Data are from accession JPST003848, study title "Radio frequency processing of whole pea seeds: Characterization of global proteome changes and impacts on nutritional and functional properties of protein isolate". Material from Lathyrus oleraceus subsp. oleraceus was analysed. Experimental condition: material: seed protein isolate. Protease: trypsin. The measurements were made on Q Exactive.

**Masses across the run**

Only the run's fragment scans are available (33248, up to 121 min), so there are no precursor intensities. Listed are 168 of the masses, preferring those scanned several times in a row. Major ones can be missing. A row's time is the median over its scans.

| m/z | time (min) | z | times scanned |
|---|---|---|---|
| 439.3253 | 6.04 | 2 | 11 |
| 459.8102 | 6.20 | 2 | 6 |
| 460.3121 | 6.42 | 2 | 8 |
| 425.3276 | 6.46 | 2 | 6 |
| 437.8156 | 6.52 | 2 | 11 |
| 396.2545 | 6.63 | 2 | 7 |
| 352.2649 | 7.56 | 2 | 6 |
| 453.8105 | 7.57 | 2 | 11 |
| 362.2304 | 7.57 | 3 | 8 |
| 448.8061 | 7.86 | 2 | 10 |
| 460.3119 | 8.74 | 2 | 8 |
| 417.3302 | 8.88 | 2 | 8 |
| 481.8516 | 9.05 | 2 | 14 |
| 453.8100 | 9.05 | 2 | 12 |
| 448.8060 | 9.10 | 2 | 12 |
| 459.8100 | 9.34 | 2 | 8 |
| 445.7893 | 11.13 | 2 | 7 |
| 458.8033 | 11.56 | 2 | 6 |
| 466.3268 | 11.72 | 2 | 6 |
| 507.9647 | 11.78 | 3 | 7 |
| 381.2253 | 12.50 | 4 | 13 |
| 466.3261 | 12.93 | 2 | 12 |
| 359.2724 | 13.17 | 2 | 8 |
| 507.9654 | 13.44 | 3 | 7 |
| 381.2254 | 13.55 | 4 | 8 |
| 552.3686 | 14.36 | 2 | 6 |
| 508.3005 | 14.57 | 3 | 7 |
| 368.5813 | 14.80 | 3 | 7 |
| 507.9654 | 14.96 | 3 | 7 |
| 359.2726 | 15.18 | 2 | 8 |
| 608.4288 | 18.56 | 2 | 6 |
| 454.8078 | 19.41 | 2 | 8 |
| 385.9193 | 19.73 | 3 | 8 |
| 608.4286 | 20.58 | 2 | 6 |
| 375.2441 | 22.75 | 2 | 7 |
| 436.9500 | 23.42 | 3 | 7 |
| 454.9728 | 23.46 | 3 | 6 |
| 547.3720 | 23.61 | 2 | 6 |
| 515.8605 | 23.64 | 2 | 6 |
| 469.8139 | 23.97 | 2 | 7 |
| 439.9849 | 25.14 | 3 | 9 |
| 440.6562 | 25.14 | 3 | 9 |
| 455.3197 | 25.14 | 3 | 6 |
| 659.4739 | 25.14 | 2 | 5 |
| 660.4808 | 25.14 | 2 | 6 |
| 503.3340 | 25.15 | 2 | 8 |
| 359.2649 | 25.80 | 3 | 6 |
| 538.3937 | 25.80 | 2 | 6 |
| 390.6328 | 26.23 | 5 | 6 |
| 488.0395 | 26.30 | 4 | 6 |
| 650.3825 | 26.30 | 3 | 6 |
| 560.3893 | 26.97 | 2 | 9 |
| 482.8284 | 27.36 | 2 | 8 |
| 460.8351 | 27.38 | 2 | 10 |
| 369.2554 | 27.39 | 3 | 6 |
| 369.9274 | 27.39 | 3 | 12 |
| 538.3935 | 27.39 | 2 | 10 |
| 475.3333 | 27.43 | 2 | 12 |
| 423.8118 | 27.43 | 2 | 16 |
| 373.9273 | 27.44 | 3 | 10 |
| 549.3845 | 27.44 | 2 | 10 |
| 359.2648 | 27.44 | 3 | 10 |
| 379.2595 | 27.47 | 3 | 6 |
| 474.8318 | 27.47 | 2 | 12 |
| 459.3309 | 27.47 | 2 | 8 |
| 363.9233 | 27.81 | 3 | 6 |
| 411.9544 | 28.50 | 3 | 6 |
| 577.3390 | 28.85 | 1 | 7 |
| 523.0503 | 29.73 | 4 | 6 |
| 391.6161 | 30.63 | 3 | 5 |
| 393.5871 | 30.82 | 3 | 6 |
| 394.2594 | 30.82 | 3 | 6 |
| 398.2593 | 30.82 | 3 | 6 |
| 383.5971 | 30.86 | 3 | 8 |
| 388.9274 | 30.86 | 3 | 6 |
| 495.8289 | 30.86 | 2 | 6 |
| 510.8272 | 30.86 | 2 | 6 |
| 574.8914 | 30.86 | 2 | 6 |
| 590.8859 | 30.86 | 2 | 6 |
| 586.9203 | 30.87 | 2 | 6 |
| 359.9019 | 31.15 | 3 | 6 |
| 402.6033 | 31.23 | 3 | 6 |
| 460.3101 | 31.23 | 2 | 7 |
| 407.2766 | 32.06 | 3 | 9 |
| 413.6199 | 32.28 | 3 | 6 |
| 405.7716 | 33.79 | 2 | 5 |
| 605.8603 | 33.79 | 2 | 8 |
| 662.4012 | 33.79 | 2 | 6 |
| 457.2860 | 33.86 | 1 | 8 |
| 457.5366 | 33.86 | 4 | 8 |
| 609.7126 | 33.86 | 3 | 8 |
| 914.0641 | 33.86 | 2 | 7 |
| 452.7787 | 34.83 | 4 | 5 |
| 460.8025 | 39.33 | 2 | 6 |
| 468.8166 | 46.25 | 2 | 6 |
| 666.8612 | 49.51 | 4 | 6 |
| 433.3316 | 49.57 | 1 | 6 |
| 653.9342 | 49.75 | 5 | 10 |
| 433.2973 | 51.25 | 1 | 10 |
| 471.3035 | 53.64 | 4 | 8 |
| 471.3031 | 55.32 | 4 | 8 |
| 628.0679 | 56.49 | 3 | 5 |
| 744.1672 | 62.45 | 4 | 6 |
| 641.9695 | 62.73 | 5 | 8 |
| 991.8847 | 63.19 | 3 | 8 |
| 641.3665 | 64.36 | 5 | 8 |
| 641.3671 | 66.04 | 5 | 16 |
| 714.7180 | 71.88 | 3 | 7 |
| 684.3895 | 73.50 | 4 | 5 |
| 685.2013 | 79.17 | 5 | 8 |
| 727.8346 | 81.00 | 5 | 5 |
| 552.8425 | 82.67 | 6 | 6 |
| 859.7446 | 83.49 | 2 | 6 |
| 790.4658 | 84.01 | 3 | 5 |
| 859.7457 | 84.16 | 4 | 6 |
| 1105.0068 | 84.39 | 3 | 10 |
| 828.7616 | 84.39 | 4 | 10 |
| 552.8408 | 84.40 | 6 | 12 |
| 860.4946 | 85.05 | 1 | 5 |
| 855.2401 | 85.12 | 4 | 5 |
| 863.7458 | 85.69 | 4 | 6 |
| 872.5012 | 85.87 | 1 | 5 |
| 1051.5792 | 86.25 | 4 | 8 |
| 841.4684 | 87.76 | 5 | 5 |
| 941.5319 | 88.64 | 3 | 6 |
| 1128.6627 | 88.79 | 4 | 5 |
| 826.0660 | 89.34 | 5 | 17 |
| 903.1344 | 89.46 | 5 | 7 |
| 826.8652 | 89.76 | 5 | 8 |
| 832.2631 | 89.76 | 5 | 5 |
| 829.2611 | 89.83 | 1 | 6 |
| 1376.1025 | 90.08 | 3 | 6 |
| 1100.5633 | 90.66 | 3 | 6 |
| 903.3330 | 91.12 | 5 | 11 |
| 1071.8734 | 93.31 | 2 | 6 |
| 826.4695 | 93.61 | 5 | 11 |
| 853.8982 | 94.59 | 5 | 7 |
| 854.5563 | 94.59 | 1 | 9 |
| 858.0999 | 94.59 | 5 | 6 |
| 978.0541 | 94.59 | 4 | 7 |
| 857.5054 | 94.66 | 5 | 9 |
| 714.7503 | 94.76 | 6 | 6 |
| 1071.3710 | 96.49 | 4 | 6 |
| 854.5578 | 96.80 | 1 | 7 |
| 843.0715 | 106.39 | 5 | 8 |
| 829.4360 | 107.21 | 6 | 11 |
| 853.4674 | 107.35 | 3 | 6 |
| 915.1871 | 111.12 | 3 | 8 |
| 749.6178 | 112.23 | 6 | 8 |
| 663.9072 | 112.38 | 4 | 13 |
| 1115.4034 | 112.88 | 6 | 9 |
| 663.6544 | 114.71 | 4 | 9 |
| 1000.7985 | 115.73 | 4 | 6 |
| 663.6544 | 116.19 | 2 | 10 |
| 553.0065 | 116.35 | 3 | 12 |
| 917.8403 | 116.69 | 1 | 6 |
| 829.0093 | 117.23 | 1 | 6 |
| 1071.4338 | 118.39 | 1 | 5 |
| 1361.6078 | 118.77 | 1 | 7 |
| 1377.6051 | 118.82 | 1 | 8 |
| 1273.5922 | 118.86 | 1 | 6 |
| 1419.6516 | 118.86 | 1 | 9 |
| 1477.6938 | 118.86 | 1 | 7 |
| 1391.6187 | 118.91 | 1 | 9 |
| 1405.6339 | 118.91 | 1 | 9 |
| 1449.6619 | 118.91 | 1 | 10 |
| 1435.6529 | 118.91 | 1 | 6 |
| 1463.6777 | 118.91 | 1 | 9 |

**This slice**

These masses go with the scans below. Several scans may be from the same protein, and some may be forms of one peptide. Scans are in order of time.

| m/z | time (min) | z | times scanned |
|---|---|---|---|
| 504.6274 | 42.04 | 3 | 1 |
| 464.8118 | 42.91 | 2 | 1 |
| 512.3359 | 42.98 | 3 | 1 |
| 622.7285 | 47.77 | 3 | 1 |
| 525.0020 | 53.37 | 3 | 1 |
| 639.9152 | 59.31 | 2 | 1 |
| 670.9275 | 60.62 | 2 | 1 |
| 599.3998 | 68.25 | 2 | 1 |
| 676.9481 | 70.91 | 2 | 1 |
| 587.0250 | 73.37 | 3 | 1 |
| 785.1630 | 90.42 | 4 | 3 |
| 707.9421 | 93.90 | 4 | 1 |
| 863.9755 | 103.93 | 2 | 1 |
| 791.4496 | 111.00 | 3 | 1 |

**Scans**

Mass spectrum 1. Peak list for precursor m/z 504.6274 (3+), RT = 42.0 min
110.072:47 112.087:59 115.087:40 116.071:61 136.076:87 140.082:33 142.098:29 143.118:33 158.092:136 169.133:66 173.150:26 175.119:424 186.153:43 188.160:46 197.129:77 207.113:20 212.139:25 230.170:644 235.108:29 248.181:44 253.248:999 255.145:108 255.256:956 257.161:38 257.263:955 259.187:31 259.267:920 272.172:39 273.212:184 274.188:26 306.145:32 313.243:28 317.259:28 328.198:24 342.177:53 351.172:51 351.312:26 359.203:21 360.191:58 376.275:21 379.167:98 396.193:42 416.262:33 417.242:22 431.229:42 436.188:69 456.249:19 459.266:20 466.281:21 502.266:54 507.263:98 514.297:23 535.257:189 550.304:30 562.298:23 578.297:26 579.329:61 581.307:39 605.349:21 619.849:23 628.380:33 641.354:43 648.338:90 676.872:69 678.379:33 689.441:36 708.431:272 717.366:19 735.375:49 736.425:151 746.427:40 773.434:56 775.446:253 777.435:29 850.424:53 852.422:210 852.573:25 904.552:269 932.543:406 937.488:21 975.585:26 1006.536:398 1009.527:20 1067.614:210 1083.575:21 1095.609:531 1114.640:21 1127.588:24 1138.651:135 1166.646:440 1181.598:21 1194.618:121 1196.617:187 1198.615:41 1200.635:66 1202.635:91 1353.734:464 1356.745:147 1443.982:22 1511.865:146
Annotation: immonium R-17 112.087, immonium Y 136.076, y1-17 158.092, y1 175.119, whole tag 230.170, y2-17 257.161, y2 274.188, internal YAA 306.145, y3-17 328.198, a1 351.172, internal PVY 360.191, b1 379.167, y4 416.262, b3^2 417.242, internal PVYA 431.229, internal PVYAA 502.266, y5-17 562.298, y5 579.329, a2 708.431, b2 736.425, y7 775.446, a4 904.552, b4 932.543, a5 1067.614, b5 1095.609, a6 1138.651, b6 1166.646
Leading candidate: [+229.1629]-C[+45.9877]K[+229.1629]PVYAAVR via the M+1 peak (probable, 90%)

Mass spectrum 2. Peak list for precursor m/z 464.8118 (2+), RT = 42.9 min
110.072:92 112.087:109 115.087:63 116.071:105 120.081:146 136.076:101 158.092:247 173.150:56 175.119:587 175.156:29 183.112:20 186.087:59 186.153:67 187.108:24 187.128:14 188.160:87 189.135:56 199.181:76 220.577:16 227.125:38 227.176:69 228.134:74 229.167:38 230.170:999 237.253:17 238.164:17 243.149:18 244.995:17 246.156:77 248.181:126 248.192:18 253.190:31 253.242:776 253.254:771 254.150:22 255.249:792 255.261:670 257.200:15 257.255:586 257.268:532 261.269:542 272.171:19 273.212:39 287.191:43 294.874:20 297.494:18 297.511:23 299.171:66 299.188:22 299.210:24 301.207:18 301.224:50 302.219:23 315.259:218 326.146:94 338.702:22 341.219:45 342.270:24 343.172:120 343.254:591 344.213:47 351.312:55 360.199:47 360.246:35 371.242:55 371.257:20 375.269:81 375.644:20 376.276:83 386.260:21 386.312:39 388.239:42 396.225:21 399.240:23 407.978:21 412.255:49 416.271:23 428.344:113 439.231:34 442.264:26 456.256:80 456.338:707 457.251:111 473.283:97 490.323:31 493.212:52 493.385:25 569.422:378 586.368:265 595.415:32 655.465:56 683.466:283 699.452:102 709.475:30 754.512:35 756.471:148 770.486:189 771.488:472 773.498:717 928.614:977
Annotation: none
Leading candidate: not identified

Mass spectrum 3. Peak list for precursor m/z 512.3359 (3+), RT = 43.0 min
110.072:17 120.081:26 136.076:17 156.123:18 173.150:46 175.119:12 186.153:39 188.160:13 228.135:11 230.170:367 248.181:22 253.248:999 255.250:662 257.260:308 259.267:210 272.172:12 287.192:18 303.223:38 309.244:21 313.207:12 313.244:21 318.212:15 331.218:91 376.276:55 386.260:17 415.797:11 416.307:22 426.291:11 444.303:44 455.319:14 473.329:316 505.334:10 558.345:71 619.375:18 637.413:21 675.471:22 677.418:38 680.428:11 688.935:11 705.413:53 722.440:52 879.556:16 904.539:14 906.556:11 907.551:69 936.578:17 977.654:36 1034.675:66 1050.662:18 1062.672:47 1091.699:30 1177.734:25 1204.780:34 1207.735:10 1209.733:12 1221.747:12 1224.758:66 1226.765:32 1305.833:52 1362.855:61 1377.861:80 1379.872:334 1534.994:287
Annotation: immonium F 120.081, whole tag 230.170, a1 303.223, b1 331.218, y1 376.276, y3^2 415.797, a2 416.307, b2-18 426.291, b2 444.303, y2-18 455.319, y2 473.329, b3 558.345, a4 677.418, b4 705.413, y4 977.654, a5 1034.675, b5 1062.672, y5 1091.699, y6 1204.780, parent 1534.994
Leading candidate: (tmt)-TINFK(tmt)PK(tmt) (confident, 99%)

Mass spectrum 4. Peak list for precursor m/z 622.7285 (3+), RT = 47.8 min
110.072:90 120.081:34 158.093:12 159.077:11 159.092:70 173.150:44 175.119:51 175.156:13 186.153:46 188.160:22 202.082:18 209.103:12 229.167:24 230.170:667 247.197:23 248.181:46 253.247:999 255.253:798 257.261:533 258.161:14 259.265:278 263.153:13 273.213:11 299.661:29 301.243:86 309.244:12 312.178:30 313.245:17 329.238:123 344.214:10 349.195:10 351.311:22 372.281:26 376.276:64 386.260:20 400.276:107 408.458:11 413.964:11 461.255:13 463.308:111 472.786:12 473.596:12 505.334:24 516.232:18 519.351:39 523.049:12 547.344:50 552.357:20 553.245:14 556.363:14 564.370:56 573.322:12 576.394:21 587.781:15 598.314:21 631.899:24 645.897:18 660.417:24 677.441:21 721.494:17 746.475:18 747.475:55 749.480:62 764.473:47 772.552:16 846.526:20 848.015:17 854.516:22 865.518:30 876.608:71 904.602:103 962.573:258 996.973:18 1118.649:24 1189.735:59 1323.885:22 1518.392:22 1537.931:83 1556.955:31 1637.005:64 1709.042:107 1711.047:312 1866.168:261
Annotation: immonium F 120.081, whole tag 230.170, a1 301.243, b1 329.238, a2 372.281, y1 376.276, b2 400.276, y2 463.308, y7-18^2 472.786, a3 519.351, b3 547.344, y3 576.394, b8^2 645.897, y8^2 660.417, y4 677.441, y5 764.473, y6 865.518, a4 876.608, b4 904.602, y7 962.573, b7 1189.735, y10 1537.931, parent 1866.168
Leading candidate: (tmt)-VAFK(tmt)PTSTISK(tmt) (confident, 99%)

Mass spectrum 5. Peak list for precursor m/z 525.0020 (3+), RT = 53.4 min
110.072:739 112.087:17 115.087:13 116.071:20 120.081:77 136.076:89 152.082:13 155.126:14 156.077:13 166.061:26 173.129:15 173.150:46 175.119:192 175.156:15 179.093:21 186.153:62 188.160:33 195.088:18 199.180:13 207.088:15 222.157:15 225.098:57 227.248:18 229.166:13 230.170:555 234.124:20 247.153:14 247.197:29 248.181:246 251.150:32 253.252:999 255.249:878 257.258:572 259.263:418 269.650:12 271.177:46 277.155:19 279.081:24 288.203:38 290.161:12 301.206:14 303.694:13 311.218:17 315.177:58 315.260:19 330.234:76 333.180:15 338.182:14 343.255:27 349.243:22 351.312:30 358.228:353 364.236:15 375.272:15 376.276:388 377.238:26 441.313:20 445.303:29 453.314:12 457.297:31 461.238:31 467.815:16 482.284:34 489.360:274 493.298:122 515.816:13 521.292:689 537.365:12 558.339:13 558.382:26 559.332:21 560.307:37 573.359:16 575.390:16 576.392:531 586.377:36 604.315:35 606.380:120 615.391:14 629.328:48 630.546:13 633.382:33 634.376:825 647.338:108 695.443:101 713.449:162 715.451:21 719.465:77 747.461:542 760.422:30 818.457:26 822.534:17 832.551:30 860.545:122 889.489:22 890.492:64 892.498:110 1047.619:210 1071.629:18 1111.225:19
Annotation: immonium H 110.072, immonium Y 136.076, internal HS-18 207.088, internal HS 225.098, whole tag 230.170, internal LH 251.150, internal YL 277.155, a1 330.234, internal LHS 338.182, b1 358.228, internal LLH 364.236, y1 376.276, y2 489.360, a2 493.298, b2 521.292, y3-18 558.382, y3 576.392, a3 606.380, b3 634.376, y4-18 695.443, y4 713.449, a4 719.465, b4 747.461, a5 832.551, b5 860.545
Leading candidate: (tmt)-QYLLLHSLK(tmt) (confident, 99%)

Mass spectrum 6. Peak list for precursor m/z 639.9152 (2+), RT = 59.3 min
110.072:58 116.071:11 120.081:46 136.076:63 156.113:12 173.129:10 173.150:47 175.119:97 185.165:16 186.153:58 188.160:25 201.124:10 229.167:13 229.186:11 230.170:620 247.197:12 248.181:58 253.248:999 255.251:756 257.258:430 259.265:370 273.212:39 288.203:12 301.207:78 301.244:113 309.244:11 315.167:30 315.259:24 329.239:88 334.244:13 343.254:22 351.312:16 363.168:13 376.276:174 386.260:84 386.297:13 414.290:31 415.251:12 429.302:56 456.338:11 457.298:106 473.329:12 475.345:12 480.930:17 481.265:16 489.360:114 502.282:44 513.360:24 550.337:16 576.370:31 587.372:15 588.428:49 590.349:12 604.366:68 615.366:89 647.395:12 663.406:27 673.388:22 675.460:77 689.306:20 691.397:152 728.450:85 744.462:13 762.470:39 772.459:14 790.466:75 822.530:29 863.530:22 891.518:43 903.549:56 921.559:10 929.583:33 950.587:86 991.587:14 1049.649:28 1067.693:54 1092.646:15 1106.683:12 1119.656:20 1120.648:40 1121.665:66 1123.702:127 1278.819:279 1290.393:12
Annotation: immonium F 120.081, whole tag 230.170, a1 301.244, b1 329.239, internal GAFS 363.168, y1 376.276, b2 386.260, a3 429.302, b3 457.298, y2 489.360, a4 576.370, y3 588.428, b4 604.366, a5 663.406, b5-18 673.388, y4 675.460, b5 691.397, a6 762.470, b6-18 772.459, b6 790.466, y5 822.530, b7 903.549, y7 950.587, parent 1278.819
Leading candidate: (tmt)-VGAFSVLK(tmt) (confident, 99%)

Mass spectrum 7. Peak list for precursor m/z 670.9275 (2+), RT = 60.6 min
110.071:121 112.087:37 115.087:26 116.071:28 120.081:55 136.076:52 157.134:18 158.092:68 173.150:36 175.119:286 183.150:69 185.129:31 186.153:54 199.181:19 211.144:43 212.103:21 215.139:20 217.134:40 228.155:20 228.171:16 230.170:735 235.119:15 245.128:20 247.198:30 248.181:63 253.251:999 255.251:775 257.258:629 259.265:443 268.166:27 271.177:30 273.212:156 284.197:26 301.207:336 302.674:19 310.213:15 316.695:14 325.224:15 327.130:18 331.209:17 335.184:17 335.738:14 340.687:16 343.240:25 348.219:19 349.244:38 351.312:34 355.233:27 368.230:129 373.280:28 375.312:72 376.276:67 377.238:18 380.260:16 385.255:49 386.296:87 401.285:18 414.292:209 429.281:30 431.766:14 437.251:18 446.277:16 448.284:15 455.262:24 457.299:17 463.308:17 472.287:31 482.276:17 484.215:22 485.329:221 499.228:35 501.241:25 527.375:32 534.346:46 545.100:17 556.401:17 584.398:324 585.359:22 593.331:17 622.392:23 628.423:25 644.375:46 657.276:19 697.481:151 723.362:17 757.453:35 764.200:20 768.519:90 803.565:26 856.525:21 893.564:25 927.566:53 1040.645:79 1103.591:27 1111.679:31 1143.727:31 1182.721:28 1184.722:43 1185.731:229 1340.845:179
Annotation: immonium R-17 112.087, y1-17 158.092, y1 175.119, whole tag 230.170, y2-17 271.177, a1 273.212, internal LAV 284.197, b1 301.207, internal AVIA 355.233, y3-17 368.230, y3 385.255, a2 386.296, b2 414.292, y4-17 455.262, y4 472.287, b3 485.329, a4 556.401, b4 584.398, y6 644.375, b5 697.481, y7 757.453, b6 768.519, y8 856.525, y9 927.566, y10 1040.645, parent 1340.845
Leading candidate: (tmt)-ALAVIATSPLR (confident, 99%)

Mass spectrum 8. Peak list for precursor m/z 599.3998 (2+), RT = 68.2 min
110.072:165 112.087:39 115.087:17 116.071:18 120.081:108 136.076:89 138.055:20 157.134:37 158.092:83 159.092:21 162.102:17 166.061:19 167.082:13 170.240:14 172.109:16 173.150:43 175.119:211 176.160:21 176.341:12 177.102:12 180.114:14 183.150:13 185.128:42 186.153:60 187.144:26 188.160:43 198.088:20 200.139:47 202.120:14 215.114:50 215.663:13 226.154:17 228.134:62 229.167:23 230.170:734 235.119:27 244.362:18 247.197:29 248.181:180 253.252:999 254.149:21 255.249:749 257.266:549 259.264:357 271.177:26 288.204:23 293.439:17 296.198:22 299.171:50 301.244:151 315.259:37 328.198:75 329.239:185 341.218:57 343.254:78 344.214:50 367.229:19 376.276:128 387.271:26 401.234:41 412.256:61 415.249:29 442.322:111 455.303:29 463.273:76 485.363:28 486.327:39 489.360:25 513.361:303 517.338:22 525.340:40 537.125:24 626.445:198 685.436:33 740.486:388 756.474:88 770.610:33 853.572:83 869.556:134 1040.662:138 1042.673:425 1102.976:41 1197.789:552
Annotation: immonium R-17 112.087, y1-17 158.092, y1 175.119, y2-17 215.114, whole tag 230.170, internal AIN 299.171, a1 301.244, y3-17 328.198, b1 329.239, internal INI 341.218, internal LAIN 412.256, b2 442.322, a3 485.363, b3 513.361, b4 626.445, y6 685.436, b5 740.486, y7 756.474, b6 853.572, y8 869.556, parent 1197.789
Leading candidate: (tmt)-VLAINILGR (confident, 99%)

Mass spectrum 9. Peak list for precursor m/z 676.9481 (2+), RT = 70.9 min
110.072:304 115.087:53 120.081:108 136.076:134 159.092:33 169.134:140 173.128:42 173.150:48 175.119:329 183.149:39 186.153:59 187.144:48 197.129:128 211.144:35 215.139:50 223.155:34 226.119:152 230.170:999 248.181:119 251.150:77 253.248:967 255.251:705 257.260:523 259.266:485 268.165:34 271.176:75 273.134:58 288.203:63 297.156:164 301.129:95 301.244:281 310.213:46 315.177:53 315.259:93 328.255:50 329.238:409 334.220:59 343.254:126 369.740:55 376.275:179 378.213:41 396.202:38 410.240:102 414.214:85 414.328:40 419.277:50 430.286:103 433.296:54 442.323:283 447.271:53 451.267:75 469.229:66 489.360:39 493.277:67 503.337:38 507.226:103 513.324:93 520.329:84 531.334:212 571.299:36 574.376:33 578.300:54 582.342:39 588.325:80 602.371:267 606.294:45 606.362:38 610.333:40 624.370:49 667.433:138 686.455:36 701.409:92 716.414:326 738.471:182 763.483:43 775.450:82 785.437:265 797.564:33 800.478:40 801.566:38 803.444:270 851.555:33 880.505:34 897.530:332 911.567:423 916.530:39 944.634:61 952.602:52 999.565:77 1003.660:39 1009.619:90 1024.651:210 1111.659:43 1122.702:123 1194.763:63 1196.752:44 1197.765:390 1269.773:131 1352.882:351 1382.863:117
Annotation: y1 175.119, whole tag 230.170, y2-17 271.176, y2 288.203, a1 301.244, b1 329.238, a2 414.328, b2 442.323, b4 667.433, y6 686.455, b5 738.471, b6 851.555, y8 911.567, b7 952.602, y9 1024.651, parent 1352.882
Leading candidate: (tmt)-VLPQALTLIR (confident, 99%)

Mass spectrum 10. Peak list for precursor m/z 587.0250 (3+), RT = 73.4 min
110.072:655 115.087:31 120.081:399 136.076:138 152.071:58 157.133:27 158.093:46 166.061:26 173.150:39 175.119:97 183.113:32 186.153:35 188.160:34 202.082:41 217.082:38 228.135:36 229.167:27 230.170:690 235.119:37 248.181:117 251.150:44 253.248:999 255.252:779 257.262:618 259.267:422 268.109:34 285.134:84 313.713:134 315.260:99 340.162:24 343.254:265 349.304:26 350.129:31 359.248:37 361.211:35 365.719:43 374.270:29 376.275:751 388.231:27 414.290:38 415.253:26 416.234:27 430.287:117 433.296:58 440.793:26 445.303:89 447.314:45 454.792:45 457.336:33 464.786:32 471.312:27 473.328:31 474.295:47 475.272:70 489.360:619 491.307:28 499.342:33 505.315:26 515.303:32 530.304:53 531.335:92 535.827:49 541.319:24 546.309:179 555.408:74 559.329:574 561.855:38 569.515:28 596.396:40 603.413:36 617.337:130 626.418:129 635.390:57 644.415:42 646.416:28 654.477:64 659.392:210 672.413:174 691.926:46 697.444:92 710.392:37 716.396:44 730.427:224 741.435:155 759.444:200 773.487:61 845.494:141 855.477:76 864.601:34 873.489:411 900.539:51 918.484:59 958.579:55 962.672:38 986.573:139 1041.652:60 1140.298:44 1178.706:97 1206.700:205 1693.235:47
Annotation: immonium H 110.072, immonium F 120.081, whole tag 230.170, y3^2 313.713, a1 315.260, b1 343.254, y1-17 359.248, y1 376.275, b2 430.287, y2 489.360, a3 531.335, b3-18 541.319, b3 559.329, y3 626.418, a4 644.415, b4 672.413, b5-18 741.435, b5 759.444, y4 773.487, a6 845.494, b6-18 855.477, b6 873.489, a7 958.579, b7 986.573
Leading candidate: (tmt)-LSEISNLFHLK(tmt) (confident, 99%)

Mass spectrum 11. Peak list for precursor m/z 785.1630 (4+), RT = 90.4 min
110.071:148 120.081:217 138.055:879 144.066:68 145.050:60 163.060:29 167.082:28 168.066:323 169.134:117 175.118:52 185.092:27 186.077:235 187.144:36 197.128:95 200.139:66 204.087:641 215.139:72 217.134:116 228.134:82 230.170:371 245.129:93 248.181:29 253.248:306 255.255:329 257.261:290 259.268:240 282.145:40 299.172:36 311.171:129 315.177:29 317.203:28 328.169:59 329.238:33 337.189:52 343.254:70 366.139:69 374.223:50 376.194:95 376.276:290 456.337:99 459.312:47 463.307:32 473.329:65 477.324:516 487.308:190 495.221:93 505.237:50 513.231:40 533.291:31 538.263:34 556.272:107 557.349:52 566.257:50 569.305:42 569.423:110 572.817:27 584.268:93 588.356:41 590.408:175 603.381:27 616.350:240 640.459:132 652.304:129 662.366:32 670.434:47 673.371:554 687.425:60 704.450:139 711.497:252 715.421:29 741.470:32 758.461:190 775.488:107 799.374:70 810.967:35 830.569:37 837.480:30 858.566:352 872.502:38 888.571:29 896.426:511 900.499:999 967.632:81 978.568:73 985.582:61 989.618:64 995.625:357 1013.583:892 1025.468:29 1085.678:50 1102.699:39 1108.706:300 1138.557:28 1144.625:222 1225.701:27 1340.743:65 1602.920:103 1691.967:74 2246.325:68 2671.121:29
Annotation: whole tag 230.170, b1 343.254, y1 376.276, b2 456.337, y2-18 459.312, y2 477.324, b11-17^2 662.366, y5-17 758.461, y5 775.488, b10 1225.701, b11 1340.743
Leading candidate: (tmt)-LLRALGEGDADASDSM(ox)NDTLAQVATK(tmt) via the M+1 peak (likely, 80%); alternatively something unlisted (unlikely, 20%)

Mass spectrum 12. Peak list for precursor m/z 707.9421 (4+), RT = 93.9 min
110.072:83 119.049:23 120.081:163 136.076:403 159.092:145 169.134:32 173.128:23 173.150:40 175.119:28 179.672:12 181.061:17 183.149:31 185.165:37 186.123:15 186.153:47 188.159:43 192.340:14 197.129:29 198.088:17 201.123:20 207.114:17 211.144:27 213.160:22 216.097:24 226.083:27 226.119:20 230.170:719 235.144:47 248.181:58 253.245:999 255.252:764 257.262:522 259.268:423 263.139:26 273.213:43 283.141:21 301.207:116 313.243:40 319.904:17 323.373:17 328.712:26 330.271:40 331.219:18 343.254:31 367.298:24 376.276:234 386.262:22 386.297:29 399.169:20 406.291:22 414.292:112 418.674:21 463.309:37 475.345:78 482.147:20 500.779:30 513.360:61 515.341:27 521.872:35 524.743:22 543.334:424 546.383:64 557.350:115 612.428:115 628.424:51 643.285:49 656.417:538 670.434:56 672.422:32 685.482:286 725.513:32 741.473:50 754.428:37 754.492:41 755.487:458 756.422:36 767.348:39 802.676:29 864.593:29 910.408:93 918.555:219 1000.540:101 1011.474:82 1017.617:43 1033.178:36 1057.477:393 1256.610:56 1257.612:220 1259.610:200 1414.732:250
Annotation: immonium Y 136.076, whole tag 230.170, a1 273.213, b1 301.207, y1 376.276, a2 386.297, b2 414.292, y2 475.345, y5-17^2 513.360, a3 515.341, y5^2 521.872, b3 543.334, y7^2 628.424, b4 656.417, y8-17^2 670.434, internal TNVK(tmt) 672.422, y4 685.482, b5 755.487, b6 918.555, b7 1017.617
Leading candidate: (tmt)-ALELVYVLVNETNVK(tmt)PLVK(tmt) (confident, 99%)

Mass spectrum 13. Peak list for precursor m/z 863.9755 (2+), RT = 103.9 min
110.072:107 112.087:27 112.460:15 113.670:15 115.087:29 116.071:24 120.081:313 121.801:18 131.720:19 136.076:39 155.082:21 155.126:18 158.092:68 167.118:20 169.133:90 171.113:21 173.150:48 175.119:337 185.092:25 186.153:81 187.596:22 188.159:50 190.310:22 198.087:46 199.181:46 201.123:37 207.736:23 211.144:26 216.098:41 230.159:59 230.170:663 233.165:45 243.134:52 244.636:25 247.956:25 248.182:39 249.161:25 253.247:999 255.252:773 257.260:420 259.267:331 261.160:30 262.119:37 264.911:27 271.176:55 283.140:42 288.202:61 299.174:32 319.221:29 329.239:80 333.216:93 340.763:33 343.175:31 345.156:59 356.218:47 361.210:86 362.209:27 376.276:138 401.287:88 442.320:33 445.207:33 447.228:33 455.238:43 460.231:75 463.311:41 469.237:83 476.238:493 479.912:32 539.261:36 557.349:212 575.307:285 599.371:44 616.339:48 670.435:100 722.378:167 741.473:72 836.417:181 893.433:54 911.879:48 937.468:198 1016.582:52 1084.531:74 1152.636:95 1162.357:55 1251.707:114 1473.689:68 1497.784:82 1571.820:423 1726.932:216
Annotation: immonium R-17 112.087, immonium F 120.081, y1-17 158.092, y1 175.119, whole tag 230.170, y2-17 271.176, y2 288.202, a1 333.216, internal IEL 356.218, b1 361.210, internal TFI 362.209, y3 401.287, b2 476.238, b3 575.307, b4 722.378, b5 836.417, b6 937.468, b7 1084.531, y9 1152.636, y10 1251.707, parent 1726.932
Leading candidate: (tmt)-MDVFNTFIELLR (confident, 99%)

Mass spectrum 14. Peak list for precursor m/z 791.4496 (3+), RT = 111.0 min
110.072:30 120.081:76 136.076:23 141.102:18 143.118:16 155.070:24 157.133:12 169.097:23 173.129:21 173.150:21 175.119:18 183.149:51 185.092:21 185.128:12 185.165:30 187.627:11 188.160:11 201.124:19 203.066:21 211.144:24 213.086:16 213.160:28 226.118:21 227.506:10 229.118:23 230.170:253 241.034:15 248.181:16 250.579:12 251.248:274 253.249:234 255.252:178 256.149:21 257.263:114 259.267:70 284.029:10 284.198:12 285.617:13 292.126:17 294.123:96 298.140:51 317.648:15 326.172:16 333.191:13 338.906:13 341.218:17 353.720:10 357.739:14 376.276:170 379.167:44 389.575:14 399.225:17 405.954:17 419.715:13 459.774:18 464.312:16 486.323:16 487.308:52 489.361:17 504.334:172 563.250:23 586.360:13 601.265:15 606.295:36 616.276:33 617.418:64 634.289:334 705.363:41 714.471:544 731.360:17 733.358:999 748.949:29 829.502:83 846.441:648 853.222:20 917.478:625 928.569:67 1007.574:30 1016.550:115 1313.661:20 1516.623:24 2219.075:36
Annotation: internal LA-28 157.133, internal SL-28 173.129, internal PL-28 183.149, internal PS 185.092, internal LA 185.128, internal VL-28 185.165, internal SL 201.124, internal DS 203.066, internal PL 211.144, internal DP 213.086, internal VL 213.160, internal LD 229.118, whole tag 230.170, internal AVL 284.198, internal DPL 326.172, y4^2 357.739, y1 376.276, b1 379.167, internal AVLD 399.225, y2-18 486.323, y2-17 487.308, y2 504.334, b3 563.250, a4 606.295, b4-18 616.276, y3 617.418, b4 634.289, a5 705.363, y4 714.471, b5 733.358, y5 829.502, b6 846.441, b7 917.478, y6 928.569, b8 1016.550
Leading candidate: [+229.1629]-C[+45.9877]PSAVLAVLDSLVDPLQK[+229.1629] (probable, 90%)

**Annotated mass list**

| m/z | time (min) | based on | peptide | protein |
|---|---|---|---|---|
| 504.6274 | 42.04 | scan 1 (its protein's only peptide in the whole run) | [+229.1629]-C[+45.9877]K[+229.1629]PVYAAVR via the M+1 peak | Heme-binding protein 2-like (A0A9D4XHW4) (rests on one peptide) |
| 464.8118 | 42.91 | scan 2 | unknown | - |
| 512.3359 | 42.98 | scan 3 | (tmt)-TINFK(tmt)PK(tmt) | Cullin-associated NEDD8-dissociated protein 1 (A0A9D4X8W1) |
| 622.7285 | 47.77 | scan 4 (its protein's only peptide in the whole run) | (tmt)-VAFK(tmt)PTSTISK(tmt) | Chorismate synthase (A0A9D5A8Z2) (rests on one peptide) |
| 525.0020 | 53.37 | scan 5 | (tmt)-QYLLLHSLK(tmt) | Cullin-associated NEDD8-dissociated protein 1 (A0A9D4X8W1) |
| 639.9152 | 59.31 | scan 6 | (tmt)-VGAFSVLK(tmt) | Cullin-associated NEDD8-dissociated protein 1 (A0A9D4X8W1) |
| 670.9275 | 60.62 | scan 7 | (tmt)-ALAVIATSPLR | Cullin-associated NEDD8-dissociated protein 1 (A0A9D4X8W1) |
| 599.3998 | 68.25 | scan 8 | (tmt)-VLAINILGR | AP-1 complex subunit gamma (A0A9D4XGD5) |
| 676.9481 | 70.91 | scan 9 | (tmt)-VLPQALTLIR | Cullin-associated NEDD8-dissociated protein 1 (A0A9D4X8W1) |
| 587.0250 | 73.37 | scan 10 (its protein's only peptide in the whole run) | (tmt)-LSEISNLFHLK(tmt) | Uncharacterized protein (A0A9D4X5V0) (rests on one peptide) |
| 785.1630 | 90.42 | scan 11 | (tmt)-LLRALGEGDADASDSM(ox)NDTLAQVATK(tmt) via the M+1 peak (uncertain) | AP-1 complex subunit gamma (A0A9D4XGD5), if the peptide is right |
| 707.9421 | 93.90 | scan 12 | (tmt)-ALELVYVLVNETNVK(tmt)PLVK(tmt) | a variant or close relative of AP-1 complex subunit gamma (A0A9D4XGD5) |
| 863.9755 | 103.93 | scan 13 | (tmt)-MDVFNTFIELLR | Cullin-associated NEDD8-dissociated protein 1 (A0A9D4X8W1) |
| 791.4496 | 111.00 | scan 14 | [+229.1629]-C[+45.9877]PSAVLAVLDSLVDPLQK[+229.1629] | Cullin-associated NEDD8-dissociated protein 1 (A0A9D4X8W1) |

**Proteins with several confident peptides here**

- Scans 3, 5, 6, 7, 9, 13 and 14: 7 peptides of Cullin-associated NEDD8-dissociated protein 1 (KIW84_040019, A0A9D4X8W1). These scans cover residues 388-399, 444-451, 623-633, 729-738, 902-910 and 1134-1158 of its 1218 residues.
- Scans 8 and 12: 2 peptides of AP-1 complex subunit gamma (KIW84_043736, A0A9D4XGD5) or of its close relatives. Scan 11 may belong here too.